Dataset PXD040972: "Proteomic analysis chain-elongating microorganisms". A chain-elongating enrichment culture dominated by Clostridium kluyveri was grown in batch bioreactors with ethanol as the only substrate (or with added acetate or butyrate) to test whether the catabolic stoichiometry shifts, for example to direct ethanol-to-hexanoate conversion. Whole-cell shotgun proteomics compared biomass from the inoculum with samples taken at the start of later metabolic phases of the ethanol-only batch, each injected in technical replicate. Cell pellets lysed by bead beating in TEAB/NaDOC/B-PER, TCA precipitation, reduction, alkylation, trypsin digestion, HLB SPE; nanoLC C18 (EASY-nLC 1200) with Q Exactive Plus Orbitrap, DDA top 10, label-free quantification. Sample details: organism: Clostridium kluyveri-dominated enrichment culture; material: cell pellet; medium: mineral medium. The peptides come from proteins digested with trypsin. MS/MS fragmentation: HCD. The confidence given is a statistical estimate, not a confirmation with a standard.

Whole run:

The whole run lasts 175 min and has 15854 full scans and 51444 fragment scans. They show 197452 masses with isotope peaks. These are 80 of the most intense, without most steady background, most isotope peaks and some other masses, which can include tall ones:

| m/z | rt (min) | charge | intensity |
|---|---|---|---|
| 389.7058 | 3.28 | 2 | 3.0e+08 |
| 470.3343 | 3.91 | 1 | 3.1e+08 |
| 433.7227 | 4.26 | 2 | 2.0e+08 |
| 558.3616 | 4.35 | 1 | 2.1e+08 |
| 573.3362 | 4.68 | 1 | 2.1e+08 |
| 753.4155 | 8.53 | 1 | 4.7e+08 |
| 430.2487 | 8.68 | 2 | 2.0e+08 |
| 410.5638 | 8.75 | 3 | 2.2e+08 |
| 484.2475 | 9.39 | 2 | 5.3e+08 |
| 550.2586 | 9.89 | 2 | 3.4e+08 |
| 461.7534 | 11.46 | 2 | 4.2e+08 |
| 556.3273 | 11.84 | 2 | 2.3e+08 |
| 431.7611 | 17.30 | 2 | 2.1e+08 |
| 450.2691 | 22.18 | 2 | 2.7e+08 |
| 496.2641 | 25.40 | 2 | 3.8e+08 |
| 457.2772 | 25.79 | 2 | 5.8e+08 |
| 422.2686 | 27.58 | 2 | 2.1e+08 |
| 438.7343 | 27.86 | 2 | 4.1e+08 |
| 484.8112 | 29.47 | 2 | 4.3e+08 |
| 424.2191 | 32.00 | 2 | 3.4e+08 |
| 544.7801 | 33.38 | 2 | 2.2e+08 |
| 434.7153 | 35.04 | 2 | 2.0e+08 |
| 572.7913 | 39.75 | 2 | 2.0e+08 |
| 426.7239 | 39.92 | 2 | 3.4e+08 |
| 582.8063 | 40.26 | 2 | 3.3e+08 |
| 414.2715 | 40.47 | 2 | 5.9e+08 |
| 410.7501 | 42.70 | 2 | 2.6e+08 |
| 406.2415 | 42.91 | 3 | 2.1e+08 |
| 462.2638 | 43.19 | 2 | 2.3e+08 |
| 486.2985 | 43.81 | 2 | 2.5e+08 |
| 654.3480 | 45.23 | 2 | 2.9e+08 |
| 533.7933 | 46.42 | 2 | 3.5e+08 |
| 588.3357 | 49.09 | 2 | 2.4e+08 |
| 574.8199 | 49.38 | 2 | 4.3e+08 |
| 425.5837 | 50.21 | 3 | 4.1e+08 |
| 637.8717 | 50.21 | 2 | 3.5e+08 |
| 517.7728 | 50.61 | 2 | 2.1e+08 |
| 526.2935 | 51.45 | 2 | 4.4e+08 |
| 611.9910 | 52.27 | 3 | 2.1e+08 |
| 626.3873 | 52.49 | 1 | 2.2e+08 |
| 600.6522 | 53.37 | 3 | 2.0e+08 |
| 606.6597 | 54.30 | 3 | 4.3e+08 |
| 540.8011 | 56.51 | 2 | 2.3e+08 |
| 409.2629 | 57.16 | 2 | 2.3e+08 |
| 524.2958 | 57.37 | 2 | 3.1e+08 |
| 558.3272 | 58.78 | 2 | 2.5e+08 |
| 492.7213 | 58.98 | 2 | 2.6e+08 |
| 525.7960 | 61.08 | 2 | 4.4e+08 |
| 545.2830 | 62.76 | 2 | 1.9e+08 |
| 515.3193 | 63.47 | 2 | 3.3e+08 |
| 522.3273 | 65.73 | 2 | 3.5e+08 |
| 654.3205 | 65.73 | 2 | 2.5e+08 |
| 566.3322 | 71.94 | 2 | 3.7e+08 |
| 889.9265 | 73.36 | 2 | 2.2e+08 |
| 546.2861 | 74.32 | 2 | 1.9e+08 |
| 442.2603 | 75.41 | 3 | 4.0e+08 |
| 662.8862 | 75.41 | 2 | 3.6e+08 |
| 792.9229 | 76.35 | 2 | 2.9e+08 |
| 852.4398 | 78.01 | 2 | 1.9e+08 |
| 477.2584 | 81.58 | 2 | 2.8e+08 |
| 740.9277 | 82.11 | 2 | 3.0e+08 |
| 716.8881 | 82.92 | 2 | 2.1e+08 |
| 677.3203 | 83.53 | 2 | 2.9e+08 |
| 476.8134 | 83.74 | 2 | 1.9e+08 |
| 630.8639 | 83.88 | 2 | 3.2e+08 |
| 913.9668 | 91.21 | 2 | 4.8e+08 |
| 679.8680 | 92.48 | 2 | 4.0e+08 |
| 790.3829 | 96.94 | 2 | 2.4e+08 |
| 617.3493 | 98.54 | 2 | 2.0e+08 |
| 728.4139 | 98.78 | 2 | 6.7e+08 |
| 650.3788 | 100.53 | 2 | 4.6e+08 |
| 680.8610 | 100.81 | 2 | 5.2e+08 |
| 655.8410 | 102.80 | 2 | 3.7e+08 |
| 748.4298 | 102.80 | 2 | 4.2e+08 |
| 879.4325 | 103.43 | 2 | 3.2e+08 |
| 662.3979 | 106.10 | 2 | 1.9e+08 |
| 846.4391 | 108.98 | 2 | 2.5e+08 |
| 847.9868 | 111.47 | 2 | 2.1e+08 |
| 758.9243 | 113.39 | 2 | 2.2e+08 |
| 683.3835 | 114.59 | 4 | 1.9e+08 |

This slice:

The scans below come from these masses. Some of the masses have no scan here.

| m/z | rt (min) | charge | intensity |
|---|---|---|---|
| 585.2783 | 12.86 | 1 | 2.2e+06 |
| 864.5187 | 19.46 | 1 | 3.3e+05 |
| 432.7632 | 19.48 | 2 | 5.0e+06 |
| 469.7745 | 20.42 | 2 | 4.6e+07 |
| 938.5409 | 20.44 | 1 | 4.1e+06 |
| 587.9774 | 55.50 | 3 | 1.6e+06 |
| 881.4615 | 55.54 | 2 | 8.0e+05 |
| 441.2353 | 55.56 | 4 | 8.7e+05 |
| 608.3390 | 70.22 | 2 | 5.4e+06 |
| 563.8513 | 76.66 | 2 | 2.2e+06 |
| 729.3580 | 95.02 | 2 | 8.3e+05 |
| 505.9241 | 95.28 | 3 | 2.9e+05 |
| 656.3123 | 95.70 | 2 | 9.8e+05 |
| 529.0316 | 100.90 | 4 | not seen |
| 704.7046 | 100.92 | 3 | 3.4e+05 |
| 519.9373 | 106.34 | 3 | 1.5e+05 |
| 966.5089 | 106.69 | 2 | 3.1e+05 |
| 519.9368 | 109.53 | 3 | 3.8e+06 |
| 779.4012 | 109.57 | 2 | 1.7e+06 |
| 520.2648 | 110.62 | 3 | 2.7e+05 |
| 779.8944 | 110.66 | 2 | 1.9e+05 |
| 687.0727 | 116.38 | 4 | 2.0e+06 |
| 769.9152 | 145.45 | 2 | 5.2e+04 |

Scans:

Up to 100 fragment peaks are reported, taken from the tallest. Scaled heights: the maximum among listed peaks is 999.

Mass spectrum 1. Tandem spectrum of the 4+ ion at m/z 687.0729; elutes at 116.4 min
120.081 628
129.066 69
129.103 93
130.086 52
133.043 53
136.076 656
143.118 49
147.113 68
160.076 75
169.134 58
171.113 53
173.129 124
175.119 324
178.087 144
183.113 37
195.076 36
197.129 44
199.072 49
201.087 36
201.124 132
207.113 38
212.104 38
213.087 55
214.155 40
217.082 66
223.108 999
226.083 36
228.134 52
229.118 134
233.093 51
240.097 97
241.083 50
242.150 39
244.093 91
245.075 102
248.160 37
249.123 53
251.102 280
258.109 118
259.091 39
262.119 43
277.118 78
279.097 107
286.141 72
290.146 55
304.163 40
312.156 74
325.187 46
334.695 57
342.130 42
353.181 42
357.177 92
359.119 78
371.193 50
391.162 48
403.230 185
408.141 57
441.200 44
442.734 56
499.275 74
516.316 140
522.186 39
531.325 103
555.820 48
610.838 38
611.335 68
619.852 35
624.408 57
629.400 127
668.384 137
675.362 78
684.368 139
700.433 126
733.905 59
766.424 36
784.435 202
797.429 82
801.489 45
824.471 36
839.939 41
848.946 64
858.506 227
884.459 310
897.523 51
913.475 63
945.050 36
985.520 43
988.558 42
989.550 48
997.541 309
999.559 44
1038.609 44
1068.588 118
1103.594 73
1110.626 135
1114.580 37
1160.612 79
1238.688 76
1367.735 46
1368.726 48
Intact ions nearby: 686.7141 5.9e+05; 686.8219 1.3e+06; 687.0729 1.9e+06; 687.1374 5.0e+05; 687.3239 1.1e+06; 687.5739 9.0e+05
Fragment ions: 175.119 -> y1 +R, 290.146 -> y2 +D, 403.230 -> y3 +L, 531.325 -> y4 +K, 668.384 -> y5 +H, 334.695 -> y5++, 797.429 -> y6 +E, 884.459 -> y7 +S, 442.734 -> y7++, 997.541 -> y8 +L, 499.275 -> y8++, 1110.626 -> y9 +I, 555.820 -> y9++, 1238.688 -> y10 +Q, 619.852 -> y10++, 1367.735 -> y11 +E, 684.368 -> y11++, 733.905 -> y12++ +V, 848.946 -> y14++ +ET, 913.475 -> y15++ +E, 251.102 -> b2 +SY, 610.838 -> y10-H2O++, 611.335 -> y10-NH3++, 675.362 -> y11-H2O++, 839.939 -> y14-H2O++, 233.093 -> b2-H2O, 223.108 -> a2, 173.129 -> internal TV-CO, 183.113 -> internal TV-H2O, 199.072 -> internal SE-H2O, 201.124 -> internal TV, 214.155 -> internal QI-CO, 217.082 -> internal SE, 226.083 -> internal EN-H2O, 229.118 -> internal VE, 240.097 -> internal EQ-H2O, 241.083 -> internal EE-H2O, 242.150 -> internal QI, 244.093 -> internal EN, 245.075 -> internal DE, 249.123 -> internal FE-CO, 258.109 -> internal EQ, 259.091 -> internal EE, 262.119 -> internal NF, 277.118 -> internal FE, 279.097 -> internal YD, 353.181 -> internal EQI-H2O, 357.177 -> internal VEQ, 359.119 -> internal DEN, 371.193 -> internal EQI, 391.162 -> internal ENF, 408.141 -> internal YDE, 522.186 -> internal YDEN, 120.081 -> imm. F, 136.076 -> imm. Y
Peptide: SYYDENFEETVEQILSEHKLDR via the M+1 peak
Certainty: fairly confident, 95%
Other candidates: none in contention

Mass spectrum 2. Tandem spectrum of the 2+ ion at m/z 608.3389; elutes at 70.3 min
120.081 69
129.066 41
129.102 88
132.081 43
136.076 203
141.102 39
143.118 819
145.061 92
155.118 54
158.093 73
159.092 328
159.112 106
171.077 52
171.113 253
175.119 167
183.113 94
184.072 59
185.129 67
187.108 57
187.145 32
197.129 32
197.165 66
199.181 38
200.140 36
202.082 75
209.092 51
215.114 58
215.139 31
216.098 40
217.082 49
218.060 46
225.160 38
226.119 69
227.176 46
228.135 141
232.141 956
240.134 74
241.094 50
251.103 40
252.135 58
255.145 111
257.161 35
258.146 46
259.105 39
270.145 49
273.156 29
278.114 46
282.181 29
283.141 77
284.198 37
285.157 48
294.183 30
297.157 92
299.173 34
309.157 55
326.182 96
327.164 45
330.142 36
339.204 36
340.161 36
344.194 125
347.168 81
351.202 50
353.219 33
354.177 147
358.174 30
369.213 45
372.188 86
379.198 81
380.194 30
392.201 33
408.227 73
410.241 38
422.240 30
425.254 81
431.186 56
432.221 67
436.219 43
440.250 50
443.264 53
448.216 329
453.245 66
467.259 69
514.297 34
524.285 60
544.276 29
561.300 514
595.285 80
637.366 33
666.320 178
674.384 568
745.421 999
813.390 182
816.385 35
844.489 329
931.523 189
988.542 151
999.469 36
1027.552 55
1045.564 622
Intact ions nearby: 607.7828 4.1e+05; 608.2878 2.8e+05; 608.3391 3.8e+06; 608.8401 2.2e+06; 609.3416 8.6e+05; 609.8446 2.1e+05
Fragment ions: 175.119 -> y1 +R, 232.141 -> y2 +G, 347.168 -> y3 +D, 448.216 -> y4 +T, 561.300 -> y5 +I, 674.384 -> y6 +L, 745.421 -> y7 +A, 844.489 -> y8 +V, 931.523 -> y9 +S, 988.542 -> y10 +G, 1045.564 -> y11 +G, 171.113 -> b2 +GL, 228.135 -> b3 +G, 285.157 -> b4 +G, 372.188 -> b5 +S, 158.093 -> y1-NH3, 215.114 -> y2-NH3, 330.142 -> y3-NH3, 431.186 -> y4-NH3, 544.276 -> y5-NH3, 1027.552 -> y11-H2O, 354.177 -> b5-H2O, 453.245 -> b6-H2O, 524.285 -> b7-H2O, 637.366 -> b8-H2O, 143.118 -> a2, 200.140 -> a3, 257.161 -> a4, 344.194 -> a5, 145.061 -> internal GS, 159.112 -> internal SV-CO, 184.072 -> internal GGS-H2O, 185.129 -> internal AL, 187.108 -> internal SV, 187.145 -> internal IT-CO, 197.129 -> internal IT-H2O, 199.181 -> internal LI-CO, 202.082 -> internal GGS, 215.139 -> internal IT, 217.082 -> internal TD, 227.176 -> internal LI, 240.134 -> internal SVA-H2O, 258.146 -> internal SVA, 284.198 -> internal VAL
Peptide: GLGGSVALITDGR
Certainty: confident, 99%
Other candidates: none in contention

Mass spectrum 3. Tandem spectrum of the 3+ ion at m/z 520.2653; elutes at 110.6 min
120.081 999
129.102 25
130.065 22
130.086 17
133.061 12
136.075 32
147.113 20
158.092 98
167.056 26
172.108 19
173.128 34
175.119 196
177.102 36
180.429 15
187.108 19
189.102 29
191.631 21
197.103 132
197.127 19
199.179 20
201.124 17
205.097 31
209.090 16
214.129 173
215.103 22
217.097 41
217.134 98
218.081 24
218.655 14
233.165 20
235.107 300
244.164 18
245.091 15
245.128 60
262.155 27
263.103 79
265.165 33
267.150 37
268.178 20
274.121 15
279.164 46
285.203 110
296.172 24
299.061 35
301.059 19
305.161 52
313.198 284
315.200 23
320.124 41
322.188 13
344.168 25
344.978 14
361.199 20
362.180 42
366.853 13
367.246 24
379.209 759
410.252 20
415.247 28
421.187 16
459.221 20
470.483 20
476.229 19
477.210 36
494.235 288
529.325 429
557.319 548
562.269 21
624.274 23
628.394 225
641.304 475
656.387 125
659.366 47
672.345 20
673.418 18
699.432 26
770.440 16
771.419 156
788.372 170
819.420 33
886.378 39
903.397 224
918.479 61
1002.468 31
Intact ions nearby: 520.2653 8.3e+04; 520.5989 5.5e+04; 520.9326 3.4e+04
Fragment ions: 175.119 -> y1 +R, 322.188 -> y2 +F, 379.209 -> y3 +G, 494.235 -> y4 +D, 641.304 -> y5 +F, 788.372 -> y6 +F, 903.397 -> y7 +N[Deamidated], 1002.468 -> y8 +V, 214.129 -> b2 +GR, 313.198 -> b3 +V, 410.252 -> b4 +P, 557.319 -> b5 +F, 279.164 -> b5++, 656.387 -> b6 +V, 771.419 -> b7 +N[Deamidated], 918.479 -> b8 +F, 158.092 -> y1-NH3, 305.161 -> y2-NH3, 361.199 -> y3-H2O, 362.180 -> y3-NH3, 476.229 -> y4-H2O, 477.210 -> y4-NH3, 624.274 -> y5-NH3, 886.378 -> y7-NH3, 197.103 -> b2-NH3, 296.172 -> b3-NH3, 285.203 -> a3, 529.325 -> a5, 628.394 -> a6, 177.102 -> internal GF-CO, 187.108 -> internal VN[Deamidated]-CO, 197.127 -> internal VP, 205.097 -> internal GF, 215.103 -> internal VN[Deamidated], 217.134 -> internal PF-CO, 235.107 -> internal N[Deamidated]F-CO, 245.128 -> internal PF, 263.103 -> internal N[Deamidated]F, 320.124 -> internal FDG, 459.221 -> internal PFVN[Deamidated], 120.081 -> imm. F
Peptide: GRVPFVN[Deamidated]FFDGFR
Certainty: confident, 99%
Other candidates: none in contention

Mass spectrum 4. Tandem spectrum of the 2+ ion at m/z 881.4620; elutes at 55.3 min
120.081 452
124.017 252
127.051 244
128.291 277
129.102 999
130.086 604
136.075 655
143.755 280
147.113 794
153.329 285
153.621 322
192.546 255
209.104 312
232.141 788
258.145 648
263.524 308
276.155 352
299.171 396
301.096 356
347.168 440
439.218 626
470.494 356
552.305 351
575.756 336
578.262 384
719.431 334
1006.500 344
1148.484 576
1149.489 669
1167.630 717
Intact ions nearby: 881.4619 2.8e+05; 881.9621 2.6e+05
Fragment ions: 147.113 -> y1 +K, 276.155 -> y2 +E, 439.218 -> y3 +Y, 552.305 -> y4 +L, 1167.630 -> y9, 129.102 -> y1-H2O, 130.086 -> y1-NH3, 258.145 -> y2-H2O, 136.075 -> imm. Y
Peptide: KSHQNPYIIELYEK
Certainty: fairly confident, 90%
Other candidates: none in contention

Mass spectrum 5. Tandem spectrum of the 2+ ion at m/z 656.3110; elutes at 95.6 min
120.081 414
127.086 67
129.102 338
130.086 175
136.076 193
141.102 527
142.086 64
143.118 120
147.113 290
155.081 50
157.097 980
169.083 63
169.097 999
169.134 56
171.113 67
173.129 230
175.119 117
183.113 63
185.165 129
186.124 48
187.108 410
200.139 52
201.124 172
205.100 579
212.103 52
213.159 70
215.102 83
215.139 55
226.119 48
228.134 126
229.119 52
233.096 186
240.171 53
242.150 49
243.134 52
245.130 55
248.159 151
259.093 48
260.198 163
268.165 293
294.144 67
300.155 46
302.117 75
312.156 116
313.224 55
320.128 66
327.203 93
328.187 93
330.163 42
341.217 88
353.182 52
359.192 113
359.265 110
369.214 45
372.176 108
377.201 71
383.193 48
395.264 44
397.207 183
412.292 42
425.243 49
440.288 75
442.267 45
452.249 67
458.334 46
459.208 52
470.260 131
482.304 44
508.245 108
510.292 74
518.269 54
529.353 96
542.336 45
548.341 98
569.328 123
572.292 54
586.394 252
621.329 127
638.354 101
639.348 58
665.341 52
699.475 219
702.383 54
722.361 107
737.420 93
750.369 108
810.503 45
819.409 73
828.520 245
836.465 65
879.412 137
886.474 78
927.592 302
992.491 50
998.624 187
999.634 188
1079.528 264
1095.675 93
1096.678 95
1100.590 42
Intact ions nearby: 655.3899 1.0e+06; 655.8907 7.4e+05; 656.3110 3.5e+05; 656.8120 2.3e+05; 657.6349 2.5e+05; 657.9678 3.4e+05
Fragment ions: 147.113 -> y1 +K, 248.159 -> y2 +T, 377.201 -> y3 +E, 508.245 -> y4 +M, 621.329 -> y5 +L, 750.369 -> y6 +E, 879.412 -> y7 +E, 992.491 -> y8 +L, 1079.528 -> y9 +S, 233.096 -> b2 +TM, 320.128 -> b3 +S, 129.102 -> y1-H2O, 130.086 -> y1-NH3, 359.192 -> y3-H2O, 302.117 -> b3-H2O, 205.100 -> a2
Peptide: TMSLEELMETK
Certainty: confident, 99%
Other candidates: none in contention
Further peaks fit a co-eluting peptide: DVPAVELGAVVIK [z=2] - 215.102 -> b2, 260.198 -> y2, 312.156 -> b3, 359.265 -> y3, 383.193 -> b4, 458.334 -> y4, 586.394 -> y6, 699.475 -> y7, 828.520 -> y8, 927.592 -> y9, 998.624 -> y10, 1095.675 -> y11

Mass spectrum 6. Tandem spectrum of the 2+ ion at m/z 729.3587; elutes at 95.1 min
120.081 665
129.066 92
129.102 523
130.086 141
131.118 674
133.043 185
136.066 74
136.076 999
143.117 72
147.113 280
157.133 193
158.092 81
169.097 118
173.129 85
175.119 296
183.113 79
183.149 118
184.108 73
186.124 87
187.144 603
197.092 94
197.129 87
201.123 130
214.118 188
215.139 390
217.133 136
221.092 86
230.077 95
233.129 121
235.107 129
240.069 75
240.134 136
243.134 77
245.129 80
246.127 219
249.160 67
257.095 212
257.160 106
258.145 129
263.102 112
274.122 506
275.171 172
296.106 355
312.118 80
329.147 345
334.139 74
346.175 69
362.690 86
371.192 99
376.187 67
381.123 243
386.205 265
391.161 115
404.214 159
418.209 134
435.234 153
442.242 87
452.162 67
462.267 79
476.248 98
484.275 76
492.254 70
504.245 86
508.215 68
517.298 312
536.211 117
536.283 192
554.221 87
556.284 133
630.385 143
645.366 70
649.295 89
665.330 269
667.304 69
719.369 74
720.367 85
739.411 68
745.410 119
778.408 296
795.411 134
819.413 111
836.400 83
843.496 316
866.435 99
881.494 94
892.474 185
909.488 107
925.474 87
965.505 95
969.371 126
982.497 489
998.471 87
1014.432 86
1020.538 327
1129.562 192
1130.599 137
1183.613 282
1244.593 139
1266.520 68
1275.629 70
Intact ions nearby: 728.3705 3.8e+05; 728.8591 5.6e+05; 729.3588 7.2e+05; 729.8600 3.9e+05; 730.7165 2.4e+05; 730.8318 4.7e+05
Fragment ions: 175.119 -> y1 +R, 435.234 -> y3 +PY, 536.283 -> y4 +T, 665.330 -> y5 +E, 778.408 -> y6 +I, 925.474 -> y7 +F, 982.497 -> y8 +G, 1129.562 -> y9 +F, 1244.593 -> y10 +D, 214.118 -> b2 +VN, 329.147 -> b3 +D, 158.092 -> y1-NH3, 418.209 -> y3-NH3, 556.284 -> y9-H2O++, 197.092 -> b2-NH3, 312.118 -> b3-NH3, 186.124 -> a2, 120.081 -> imm. F, 136.076 -> imm. Y
Peptide: VNDFGFIETPYR
Certainty: confident, 99%
Other candidates: none in contention

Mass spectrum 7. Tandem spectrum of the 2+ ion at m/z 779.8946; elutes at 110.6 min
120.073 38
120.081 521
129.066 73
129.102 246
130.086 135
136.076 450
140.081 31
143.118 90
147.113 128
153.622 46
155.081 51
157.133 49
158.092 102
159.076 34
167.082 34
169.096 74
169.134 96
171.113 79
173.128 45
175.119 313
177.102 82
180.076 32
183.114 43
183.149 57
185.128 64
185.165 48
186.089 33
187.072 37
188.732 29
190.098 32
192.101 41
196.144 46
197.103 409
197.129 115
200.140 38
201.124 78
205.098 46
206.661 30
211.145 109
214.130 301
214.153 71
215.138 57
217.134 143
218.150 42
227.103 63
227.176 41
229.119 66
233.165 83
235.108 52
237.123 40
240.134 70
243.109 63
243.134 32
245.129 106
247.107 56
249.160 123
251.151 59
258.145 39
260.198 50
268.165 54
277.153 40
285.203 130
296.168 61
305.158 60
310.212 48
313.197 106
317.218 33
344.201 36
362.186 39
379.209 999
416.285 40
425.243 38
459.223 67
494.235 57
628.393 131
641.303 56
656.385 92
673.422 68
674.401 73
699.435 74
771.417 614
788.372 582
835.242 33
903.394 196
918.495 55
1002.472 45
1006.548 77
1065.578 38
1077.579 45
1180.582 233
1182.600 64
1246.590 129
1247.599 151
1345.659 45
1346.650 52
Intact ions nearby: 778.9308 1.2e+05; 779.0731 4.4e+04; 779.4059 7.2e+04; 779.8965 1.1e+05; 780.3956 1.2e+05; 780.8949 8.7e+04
Same neutral mass as scan 3, at another charge and at about the same time. Recurring here: scan 3's b8, y1, y3, y4, y5, y6, y7 and y8.
Fragment ions: 175.119 -> y1 +R, 379.209 -> y3 +GF, 494.235 -> y4 +D, 641.303 -> y5 +F, 788.372 -> y6 +F, 903.394 -> y7 +N[Deamidated], 1002.472 -> y8 +V, 1246.590 -> y10 +PF, 1345.659 -> y11 +V, 214.130 -> b2 +GR, 313.197 -> b3 +V, 656.385 -> b6 +PFV, 771.417 -> b7 +N[Deamidated], 918.495 -> b8 +F, 1180.582 -> b10 +FD, 158.092 -> y1-NH3, 305.158 -> y2-NH3, 362.186 -> y3-NH3, 197.103 -> b2-NH3, 296.168 -> b3-NH3, 285.203 -> a3, 628.393 -> a6, 169.134 -> internal VP-CO, 177.102 -> internal GF-CO, 197.129 -> internal VP, 205.098 -> internal GF, 217.134 -> internal PF-CO, 245.129 -> internal PF, 459.223 -> internal PFVN[Deamidated], 120.081 -> imm. F, 1247.599 -> y10 isotope
Peptide: GRVPFVN[Deamidated]FFDGFR
Certainty: confident, 99%
Other candidates: none in contention

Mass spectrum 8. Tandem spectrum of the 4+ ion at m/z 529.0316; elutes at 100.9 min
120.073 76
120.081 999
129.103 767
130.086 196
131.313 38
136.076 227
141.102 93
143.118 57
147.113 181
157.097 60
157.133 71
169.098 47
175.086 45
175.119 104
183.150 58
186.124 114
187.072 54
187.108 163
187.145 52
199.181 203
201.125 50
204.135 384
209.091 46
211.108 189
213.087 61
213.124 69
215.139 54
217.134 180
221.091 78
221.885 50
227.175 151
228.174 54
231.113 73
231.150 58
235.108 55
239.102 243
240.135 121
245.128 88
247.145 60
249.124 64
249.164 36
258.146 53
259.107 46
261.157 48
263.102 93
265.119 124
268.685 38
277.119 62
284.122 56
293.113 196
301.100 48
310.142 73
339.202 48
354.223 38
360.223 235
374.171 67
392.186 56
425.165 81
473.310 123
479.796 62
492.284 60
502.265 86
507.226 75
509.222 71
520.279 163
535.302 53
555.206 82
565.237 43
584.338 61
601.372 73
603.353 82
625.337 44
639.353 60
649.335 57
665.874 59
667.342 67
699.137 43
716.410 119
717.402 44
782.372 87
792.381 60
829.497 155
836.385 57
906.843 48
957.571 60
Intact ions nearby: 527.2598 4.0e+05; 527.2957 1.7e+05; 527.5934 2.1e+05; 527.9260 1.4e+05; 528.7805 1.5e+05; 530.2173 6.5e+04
Fragment ions: 147.113 -> y1 +K, 204.135 -> y2 +G, 360.223 -> y4 +GV, 473.310 -> y5 +I, 601.372 -> y6 +Q, 957.571 -> y9 +KLD, 665.874 -> y12++ +PFE, 228.174 -> b2 +KV, 520.279 -> b4 +YE, 667.342 -> b5 +F, 782.372 -> b6 +D, 129.103 -> y1-H2O, 130.086 -> y1-NH3, 186.124 -> y2-H2O, 187.108 -> y2-NH3, 584.338 -> y6-NH3, 535.302 -> y10-NH3++, 502.265 -> b4-H2O, 649.335 -> b5-H2O, 492.284 -> a4, 639.353 -> a5, 374.171 -> internal PFE, 392.186 -> internal VYE, 507.226 -> internal FDPF, 555.206 -> internal YEFD, 120.081 -> imm. F, 136.076 -> imm. Y
Peptide: KVYEFDPFEKLDQIGVGK via the M+1 peak
Certainty: confident, 99%
Other candidates: none in contention

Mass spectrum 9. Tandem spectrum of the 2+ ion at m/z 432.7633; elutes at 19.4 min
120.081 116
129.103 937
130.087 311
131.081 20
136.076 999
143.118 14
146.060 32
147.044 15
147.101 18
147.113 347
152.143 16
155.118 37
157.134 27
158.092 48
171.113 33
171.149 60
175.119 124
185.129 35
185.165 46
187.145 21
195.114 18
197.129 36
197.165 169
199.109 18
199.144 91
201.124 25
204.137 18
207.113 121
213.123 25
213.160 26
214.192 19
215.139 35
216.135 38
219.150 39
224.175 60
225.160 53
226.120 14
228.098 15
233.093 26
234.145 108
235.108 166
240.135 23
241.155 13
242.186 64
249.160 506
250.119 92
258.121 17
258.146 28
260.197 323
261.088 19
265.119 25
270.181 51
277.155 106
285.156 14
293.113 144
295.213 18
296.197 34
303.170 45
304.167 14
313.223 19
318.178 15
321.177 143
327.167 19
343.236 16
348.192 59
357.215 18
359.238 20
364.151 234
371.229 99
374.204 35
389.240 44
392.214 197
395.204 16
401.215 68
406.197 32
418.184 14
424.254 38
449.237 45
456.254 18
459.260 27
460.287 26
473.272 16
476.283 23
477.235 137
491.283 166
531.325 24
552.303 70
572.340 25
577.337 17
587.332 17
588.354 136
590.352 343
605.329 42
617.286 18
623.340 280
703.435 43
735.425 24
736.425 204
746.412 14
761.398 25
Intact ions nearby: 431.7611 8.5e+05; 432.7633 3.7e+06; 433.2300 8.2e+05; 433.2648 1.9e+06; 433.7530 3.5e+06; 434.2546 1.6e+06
Fragment ions: 147.113 -> y1 +K, 260.197 -> y2 +I, 389.240 -> y3 +E, 552.303 -> y4 +Y, 623.340 -> y5 +A, 736.425 -> y6 +L, 242.186 -> b2 +KL, 313.223 -> b3 +A, 476.283 -> b4 +Y, 605.329 -> b5 +E, 303.170 -> b5++, 129.103 -> y1-H2O, 130.087 -> y1-NH3, 371.229 -> y3-H2O, 224.175 -> b2-H2O, 225.160 -> b2-NH3, 295.213 -> b3-H2O, 296.197 -> b3-NH3, 459.260 -> b4-NH3, 214.192 -> a2, 577.337 -> a5, 424.254 -> precursor-NH3++, 348.192 -> internal LAY, 364.151 -> internal AYE, 406.197 -> internal YEI, 477.235 -> internal LAYE, 136.076 -> imm. Y
Peptide: KLAYEIK
Certainty: confident, 99%
Other candidates: none in contention

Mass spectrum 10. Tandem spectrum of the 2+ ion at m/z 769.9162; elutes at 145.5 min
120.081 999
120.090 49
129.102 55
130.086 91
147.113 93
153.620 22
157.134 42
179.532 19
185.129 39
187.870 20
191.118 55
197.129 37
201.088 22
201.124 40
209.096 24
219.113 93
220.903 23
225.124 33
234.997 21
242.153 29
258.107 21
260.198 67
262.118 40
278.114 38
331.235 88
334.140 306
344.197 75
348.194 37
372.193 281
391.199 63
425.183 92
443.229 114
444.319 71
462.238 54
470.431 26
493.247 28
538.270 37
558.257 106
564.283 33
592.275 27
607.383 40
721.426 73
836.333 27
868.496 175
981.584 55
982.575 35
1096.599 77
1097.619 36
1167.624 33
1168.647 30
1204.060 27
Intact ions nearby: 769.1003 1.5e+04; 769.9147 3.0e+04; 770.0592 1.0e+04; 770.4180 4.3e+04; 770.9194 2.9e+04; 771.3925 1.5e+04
Fragment ions: 147.113 -> y1 +K, 260.198 -> y2 +I, 331.235 -> y3 +A, 444.319 -> y4 +L, 607.383 -> y5 +Y, 721.426 -> y6 +N, 868.496 -> y7 +F, 981.584 -> y8 +I, 1096.599 -> y9 +D, 225.124 -> b2 +[Gln->pyro-Glu]-QL, 372.193 -> b3 +F, 443.229 -> b4 +A, 558.257 -> b5 +D, 129.102 -> y1-H2O, 130.086 -> y1-NH3, 197.129 -> a2, 344.197 -> a3, 157.134 -> internal LA-CO, 185.129 -> internal LA, 191.118 -> internal FA-CO, 219.113 -> internal FA, 262.118 -> internal FN, 278.114 -> internal NY, 334.140 -> internal FAD, 348.194 -> internal YLA, 391.199 -> internal NYL, 425.183 -> internal FNY, 462.238 -> internal NYLA, 538.270 -> internal IFNY, 120.081 -> imm. F
Peptide: [Gln->pyro-Glu]-QLFADIFNYLAIK
Certainty: confident, 99%
Other candidates: none in contention

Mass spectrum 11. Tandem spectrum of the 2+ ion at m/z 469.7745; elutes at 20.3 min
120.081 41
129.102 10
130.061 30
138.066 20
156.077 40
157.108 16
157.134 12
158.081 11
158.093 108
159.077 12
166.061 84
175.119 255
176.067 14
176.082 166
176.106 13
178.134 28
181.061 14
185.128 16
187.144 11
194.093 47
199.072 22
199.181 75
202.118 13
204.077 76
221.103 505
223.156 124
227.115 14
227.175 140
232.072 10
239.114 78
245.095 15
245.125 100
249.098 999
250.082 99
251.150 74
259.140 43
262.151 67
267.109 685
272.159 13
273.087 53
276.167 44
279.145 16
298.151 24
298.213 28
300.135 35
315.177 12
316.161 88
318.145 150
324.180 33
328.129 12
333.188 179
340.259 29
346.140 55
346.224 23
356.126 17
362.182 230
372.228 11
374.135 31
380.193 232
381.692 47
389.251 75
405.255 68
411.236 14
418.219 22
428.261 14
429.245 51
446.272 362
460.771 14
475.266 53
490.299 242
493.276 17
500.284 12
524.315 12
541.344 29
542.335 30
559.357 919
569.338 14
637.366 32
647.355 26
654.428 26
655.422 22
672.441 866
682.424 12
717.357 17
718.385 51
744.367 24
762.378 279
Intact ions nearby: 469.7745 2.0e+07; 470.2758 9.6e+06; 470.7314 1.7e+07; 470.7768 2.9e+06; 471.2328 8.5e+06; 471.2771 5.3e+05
Fragment ions: 175.119 -> y1 +R, 262.151 -> y2 +S, 333.188 -> y3 +A, 446.272 -> y4 +L, 559.357 -> y5 +L, 672.441 -> y6 +I, 405.255 -> y7++ +H, 267.109 -> b2 +EH, 380.193 -> b3 +I, 493.276 -> b4 +L, 157.108 -> y1-H2O, 158.093 -> y1-NH3, 245.125 -> y2-NH3, 315.177 -> y3-H2O, 316.161 -> y3-NH3, 428.261 -> y4-H2O, 429.245 -> y4-NH3, 541.344 -> y5-H2O, 542.335 -> y5-NH3, 654.428 -> y6-H2O, 249.098 -> b2-H2O, 362.182 -> b3-H2O, 475.266 -> b4-H2O, 239.114 -> a2, 460.771 -> precursor-H2O++, 157.134 -> internal LA-CO, 159.077 -> internal AS, 185.128 -> internal LA, 199.181 -> internal IL-CO, 223.156 -> internal HI-CO, 227.175 -> internal IL, 251.150 -> internal HI, 272.159 -> internal LAS, 298.213 -> internal LLA, 340.259 -> internal ILL
Peptide: EHILLASR
Certainty: confident, 99%
Other candidates: none in contention

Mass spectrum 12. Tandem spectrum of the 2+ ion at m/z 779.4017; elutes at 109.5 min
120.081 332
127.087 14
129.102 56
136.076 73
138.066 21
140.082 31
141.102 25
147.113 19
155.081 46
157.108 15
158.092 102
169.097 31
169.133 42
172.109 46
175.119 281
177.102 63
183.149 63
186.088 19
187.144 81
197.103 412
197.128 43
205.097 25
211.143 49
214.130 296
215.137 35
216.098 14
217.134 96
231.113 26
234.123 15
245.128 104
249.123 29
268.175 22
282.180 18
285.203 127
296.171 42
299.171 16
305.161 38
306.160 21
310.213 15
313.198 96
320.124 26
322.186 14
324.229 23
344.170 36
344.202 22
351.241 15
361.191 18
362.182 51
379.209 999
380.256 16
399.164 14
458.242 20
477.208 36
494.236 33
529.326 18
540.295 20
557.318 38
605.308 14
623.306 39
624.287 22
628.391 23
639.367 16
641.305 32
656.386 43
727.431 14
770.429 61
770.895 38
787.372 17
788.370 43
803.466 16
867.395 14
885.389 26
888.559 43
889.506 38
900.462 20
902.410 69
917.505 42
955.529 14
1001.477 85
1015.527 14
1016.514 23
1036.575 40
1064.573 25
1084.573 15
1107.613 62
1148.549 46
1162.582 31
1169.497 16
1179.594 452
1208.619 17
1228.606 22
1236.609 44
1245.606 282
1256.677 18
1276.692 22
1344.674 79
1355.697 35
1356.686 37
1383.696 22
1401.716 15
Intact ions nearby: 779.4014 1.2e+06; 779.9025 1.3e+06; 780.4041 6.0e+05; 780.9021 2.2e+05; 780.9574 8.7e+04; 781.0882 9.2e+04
Compared with scan 3, the neutral mass is about 0.99 Da lighter. The peaks in common include that scan's b5, b6, y1, y2, y3, y4, y5 and y6. Moved by the same mass: that scan's b7 to 770.429, b8 to 917.505, y7 to 902.410, y8 to 1001.477.
Fragment ions: 175.119 -> y1 +R, 322.186 -> y2 +F, 379.209 -> y3 +G, 494.236 -> y4 +D, 641.305 -> y5 +F, 788.370 -> y6 +F, 902.410 -> y7 +N, 1001.477 -> y8 +V, 1148.549 -> y9 +F, 1245.606 -> y10 +P, 623.306 -> y10++, 1344.674 -> y11 +V, 214.130 -> b2 +GR, 313.198 -> b3 +V, 557.318 -> b5 +PF, 656.386 -> b6 +V, 770.429 -> b7 +N, 917.505 -> b8 +F, 1064.573 -> b9 +F, 1179.594 -> b10 +D, 1236.609 -> b11 +G, 1383.696 -> b12 +F, 157.108 -> y1-H2O, 158.092 -> y1-NH3, 305.161 -> y2-NH3, 362.182 -> y3-NH3, 477.208 -> y4-NH3, 885.389 -> y7-NH3, 197.103 -> b2-NH3, 296.171 -> b3-NH3, 540.295 -> b5-NH3, 639.367 -> b6-NH3, 900.462 -> b8-NH3, 285.203 -> a3, 529.326 -> a5, 628.391 -> a6, 889.506 -> a8, 1036.575 -> a9, 1208.619 -> a11, 1355.697 -> a12, 770.895 -> precursor-NH3++, 169.133 -> internal VP-CO, 177.102 -> internal GF-CO, 197.128 -> internal VP, 205.097 -> internal GF, 217.134 -> internal PF-CO, 245.128 -> internal PF, 320.124 -> internal FDG, 458.242 -> internal PFVN, 605.308 -> internal PFVNF, 120.081 -> imm. F
Peptide: GRVPFVNFFDGFR
Certainty: confident, 99%
Other candidates: none in contention

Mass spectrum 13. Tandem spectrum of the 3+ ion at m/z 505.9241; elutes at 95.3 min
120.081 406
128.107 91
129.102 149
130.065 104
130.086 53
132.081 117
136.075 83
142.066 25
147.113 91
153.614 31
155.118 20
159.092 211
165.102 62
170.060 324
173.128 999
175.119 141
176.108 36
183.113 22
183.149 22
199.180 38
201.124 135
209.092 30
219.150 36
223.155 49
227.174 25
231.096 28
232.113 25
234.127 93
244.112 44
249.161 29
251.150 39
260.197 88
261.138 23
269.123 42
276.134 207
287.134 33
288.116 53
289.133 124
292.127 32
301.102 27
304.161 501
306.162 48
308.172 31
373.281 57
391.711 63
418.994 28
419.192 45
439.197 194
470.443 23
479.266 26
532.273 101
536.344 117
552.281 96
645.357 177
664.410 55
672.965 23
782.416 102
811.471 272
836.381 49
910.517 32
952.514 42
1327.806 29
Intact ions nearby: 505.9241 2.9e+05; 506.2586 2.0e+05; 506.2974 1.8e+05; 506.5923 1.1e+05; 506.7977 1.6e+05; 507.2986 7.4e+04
Fragment ions: 175.119 -> y1 +R, 304.161 -> y2 +E, 419.192 -> y3 +D, 532.273 -> y4 +I, 645.357 -> y5 +I, 782.416 -> y6 +H, 391.711 -> y6++, 952.514 -> y8 +GL, 287.134 -> y2-NH3, 306.162 -> a2, 288.116 -> internal TEG, 308.172 -> internal GLH, 120.081 -> imm. F, 159.092 -> imm. W
Peptide: WFTEGLHIIDER
Certainty: confident, 98%
Other candidates: none in contention

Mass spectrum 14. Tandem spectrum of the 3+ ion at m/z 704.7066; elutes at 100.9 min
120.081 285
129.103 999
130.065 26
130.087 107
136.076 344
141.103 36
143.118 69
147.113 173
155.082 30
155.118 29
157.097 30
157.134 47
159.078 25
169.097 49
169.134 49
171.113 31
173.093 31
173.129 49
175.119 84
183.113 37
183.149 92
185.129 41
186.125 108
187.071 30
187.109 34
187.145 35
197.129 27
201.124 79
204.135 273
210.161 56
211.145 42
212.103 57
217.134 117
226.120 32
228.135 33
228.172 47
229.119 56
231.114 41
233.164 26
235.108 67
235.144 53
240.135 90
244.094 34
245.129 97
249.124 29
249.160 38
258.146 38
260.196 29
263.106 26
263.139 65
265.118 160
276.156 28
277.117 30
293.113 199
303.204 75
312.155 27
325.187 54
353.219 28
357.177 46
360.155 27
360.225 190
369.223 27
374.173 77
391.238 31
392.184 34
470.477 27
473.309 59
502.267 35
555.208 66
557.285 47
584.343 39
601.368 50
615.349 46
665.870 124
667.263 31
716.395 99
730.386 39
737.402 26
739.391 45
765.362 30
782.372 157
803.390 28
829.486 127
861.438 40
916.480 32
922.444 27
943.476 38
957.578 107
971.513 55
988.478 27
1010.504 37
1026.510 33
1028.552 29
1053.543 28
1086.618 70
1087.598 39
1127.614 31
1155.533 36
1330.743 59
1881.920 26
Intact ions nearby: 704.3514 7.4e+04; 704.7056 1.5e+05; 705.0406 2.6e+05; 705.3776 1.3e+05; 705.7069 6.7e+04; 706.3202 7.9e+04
Fragment ions: 147.113 -> y1 +K, 204.135 -> y2 +G, 303.204 -> y3 +V, 360.225 -> y4 +G, 473.309 -> y5 +I, 601.368 -> y6 +Q, 716.395 -> y7 +D, 829.486 -> y8 +L, 957.578 -> y9 +K, 1086.618 -> y10 +E, 1330.743 -> y12 +PF, 665.870 -> y12++, 861.438 -> y15++ +EFD, 228.172 -> b2 +KV, 391.238 -> b3 +Y, 782.372 -> b6 +EFD, 1026.510 -> b8 +PF, 1155.533 -> b9 +E, 129.103 -> y1-H2O, 130.087 -> y1-NH3, 186.125 -> y2-H2O, 187.109 -> y2-NH3, 584.343 -> y6-NH3, 210.161 -> b2-H2O, 211.145 -> b2-NH3, 502.267 -> b4-H2O, 357.177 -> internal LDQ, 360.155 -> internal FDP, 374.173 -> internal PFE, 392.184 -> internal VYE, 555.208 -> internal YEFD, 615.349 -> internal PFEKL, 120.081 -> imm. F, 136.076 -> imm. Y
Peptide: KVYEFDPFEKLDQIGVGK
Certainty: confident, 99%
Other candidates: none in contention

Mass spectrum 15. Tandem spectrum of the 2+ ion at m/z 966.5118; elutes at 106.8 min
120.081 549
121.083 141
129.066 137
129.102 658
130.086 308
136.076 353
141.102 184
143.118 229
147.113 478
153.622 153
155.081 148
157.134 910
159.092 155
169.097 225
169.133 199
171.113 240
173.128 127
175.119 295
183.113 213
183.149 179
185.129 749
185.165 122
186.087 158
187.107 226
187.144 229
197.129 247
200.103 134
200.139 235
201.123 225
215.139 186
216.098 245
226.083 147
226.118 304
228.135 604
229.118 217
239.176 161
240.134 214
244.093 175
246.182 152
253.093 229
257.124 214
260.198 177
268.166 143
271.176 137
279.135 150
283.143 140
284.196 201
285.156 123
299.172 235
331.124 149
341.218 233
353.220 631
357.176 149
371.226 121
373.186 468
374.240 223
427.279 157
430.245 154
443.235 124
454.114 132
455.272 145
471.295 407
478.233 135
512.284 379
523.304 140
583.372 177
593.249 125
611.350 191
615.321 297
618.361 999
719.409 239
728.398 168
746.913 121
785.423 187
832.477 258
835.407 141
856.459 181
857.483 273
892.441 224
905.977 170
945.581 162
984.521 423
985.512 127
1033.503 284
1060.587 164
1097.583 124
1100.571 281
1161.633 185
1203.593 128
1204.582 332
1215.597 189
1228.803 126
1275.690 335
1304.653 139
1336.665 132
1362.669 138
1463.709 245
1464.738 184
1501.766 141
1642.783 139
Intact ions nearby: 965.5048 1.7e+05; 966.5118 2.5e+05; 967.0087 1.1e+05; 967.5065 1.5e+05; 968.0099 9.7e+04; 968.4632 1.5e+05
Fragment ions: 147.113 -> y1 +K, 246.182 -> y2 +V, 374.240 -> y3 +Q, 618.361 -> y5 +PF, 719.409 -> y6 +T, 832.477 -> y7 +L, 945.581 -> y8 +I, 1060.587 -> y9 +D, 1161.633 -> y10 +T, 1275.690 -> y11 +N, 228.135 -> b2 +LN, 357.176 -> b3 +E, 129.102 -> y1-H2O, 130.086 -> y1-NH3, 200.139 -> a2, 285.156 -> internal GIN, 331.124 -> internal NTD, 373.186 -> internal PFQ, 120.081 -> imm. F, 121.083 -> imm. F isotope
Peptide: LNEEGINTDILTPFQVK via the M+1 peak
Certainty: confident, 99%
Other candidates: none in contention

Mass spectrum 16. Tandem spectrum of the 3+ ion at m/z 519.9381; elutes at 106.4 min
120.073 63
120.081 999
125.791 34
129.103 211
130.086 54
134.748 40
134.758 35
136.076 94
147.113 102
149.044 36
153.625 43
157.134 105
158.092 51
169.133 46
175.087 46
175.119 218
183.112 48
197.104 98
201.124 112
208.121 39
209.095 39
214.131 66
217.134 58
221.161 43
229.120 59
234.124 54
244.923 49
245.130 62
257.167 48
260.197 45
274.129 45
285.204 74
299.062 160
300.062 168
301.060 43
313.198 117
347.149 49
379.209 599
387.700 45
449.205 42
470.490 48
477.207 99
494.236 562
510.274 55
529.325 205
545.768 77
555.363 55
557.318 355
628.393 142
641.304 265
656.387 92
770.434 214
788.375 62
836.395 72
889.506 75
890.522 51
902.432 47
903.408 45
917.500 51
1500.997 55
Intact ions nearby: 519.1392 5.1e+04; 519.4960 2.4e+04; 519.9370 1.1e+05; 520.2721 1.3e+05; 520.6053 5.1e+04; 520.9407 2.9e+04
Same neutral mass as scan 12, in a different charge state, but 3 min earlier. The peaks in common include scan 12's b6, b7, b8, y1, y3, y4, y5 and y6.
Fragment ions: 175.119 -> y1 +R, 379.209 -> y3 +GF, 494.236 -> y4 +D, 641.304 -> y5 +F, 788.375 -> y6 +F, 214.131 -> b2 +GR, 313.198 -> b3 +V, 557.318 -> b5 +PF, 656.387 -> b6 +V, 770.434 -> b7 +N, 917.500 -> b8 +F, 158.092 -> y1-NH3, 477.207 -> y4-NH3, 197.104 -> b2-NH3, 285.204 -> a3, 529.325 -> a5, 628.393 -> a6, 889.506 -> a8, 217.134 -> internal PF-CO, 245.130 -> internal PF, 120.081 -> imm. F
Peptide: GRVPFVNFFDGFR
Certainty: confident, 99%
Other candidates: none in contention

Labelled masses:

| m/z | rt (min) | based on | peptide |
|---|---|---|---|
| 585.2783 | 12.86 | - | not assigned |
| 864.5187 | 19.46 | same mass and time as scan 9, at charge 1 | KLAYEIK |
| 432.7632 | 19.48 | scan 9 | KLAYEIK |
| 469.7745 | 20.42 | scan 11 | EHILLASR |
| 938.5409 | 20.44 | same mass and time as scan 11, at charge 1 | EHILLASR |
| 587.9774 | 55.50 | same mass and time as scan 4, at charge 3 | KSHQNPYIIELYEK |
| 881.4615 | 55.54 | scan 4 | KSHQNPYIIELYEK |
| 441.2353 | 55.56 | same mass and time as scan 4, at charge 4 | KSHQNPYIIELYEK |
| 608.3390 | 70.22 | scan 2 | GLGGSVALITDGR |
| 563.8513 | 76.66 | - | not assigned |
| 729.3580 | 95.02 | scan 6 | VNDFGFIETPYR |
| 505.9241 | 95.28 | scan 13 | WFTEGLHIIDER |
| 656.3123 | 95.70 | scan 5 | TMSLEELMETK |
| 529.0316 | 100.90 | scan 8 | KVYEFDPFEKLDQIGVGK via the M+1 peak |
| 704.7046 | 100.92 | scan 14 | KVYEFDPFEKLDQIGVGK |
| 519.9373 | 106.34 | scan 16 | GRVPFVNFFDGFR |
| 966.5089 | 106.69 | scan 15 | LNEEGINTDILTPFQVK via the M+1 peak |
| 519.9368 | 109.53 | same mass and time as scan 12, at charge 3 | GRVPFVNFFDGFR |
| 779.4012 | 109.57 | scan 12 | GRVPFVNFFDGFR |
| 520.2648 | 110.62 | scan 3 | GRVPFVN[Deamidated]FFDGFR |
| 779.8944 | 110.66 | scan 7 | GRVPFVN[Deamidated]FFDGFR |
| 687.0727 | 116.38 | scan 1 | SYYDENFEETVEQILSEHKLDR via the M+1 peak |
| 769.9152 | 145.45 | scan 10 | [Gln->pyro-Glu]-QLFADIFNYLAIK |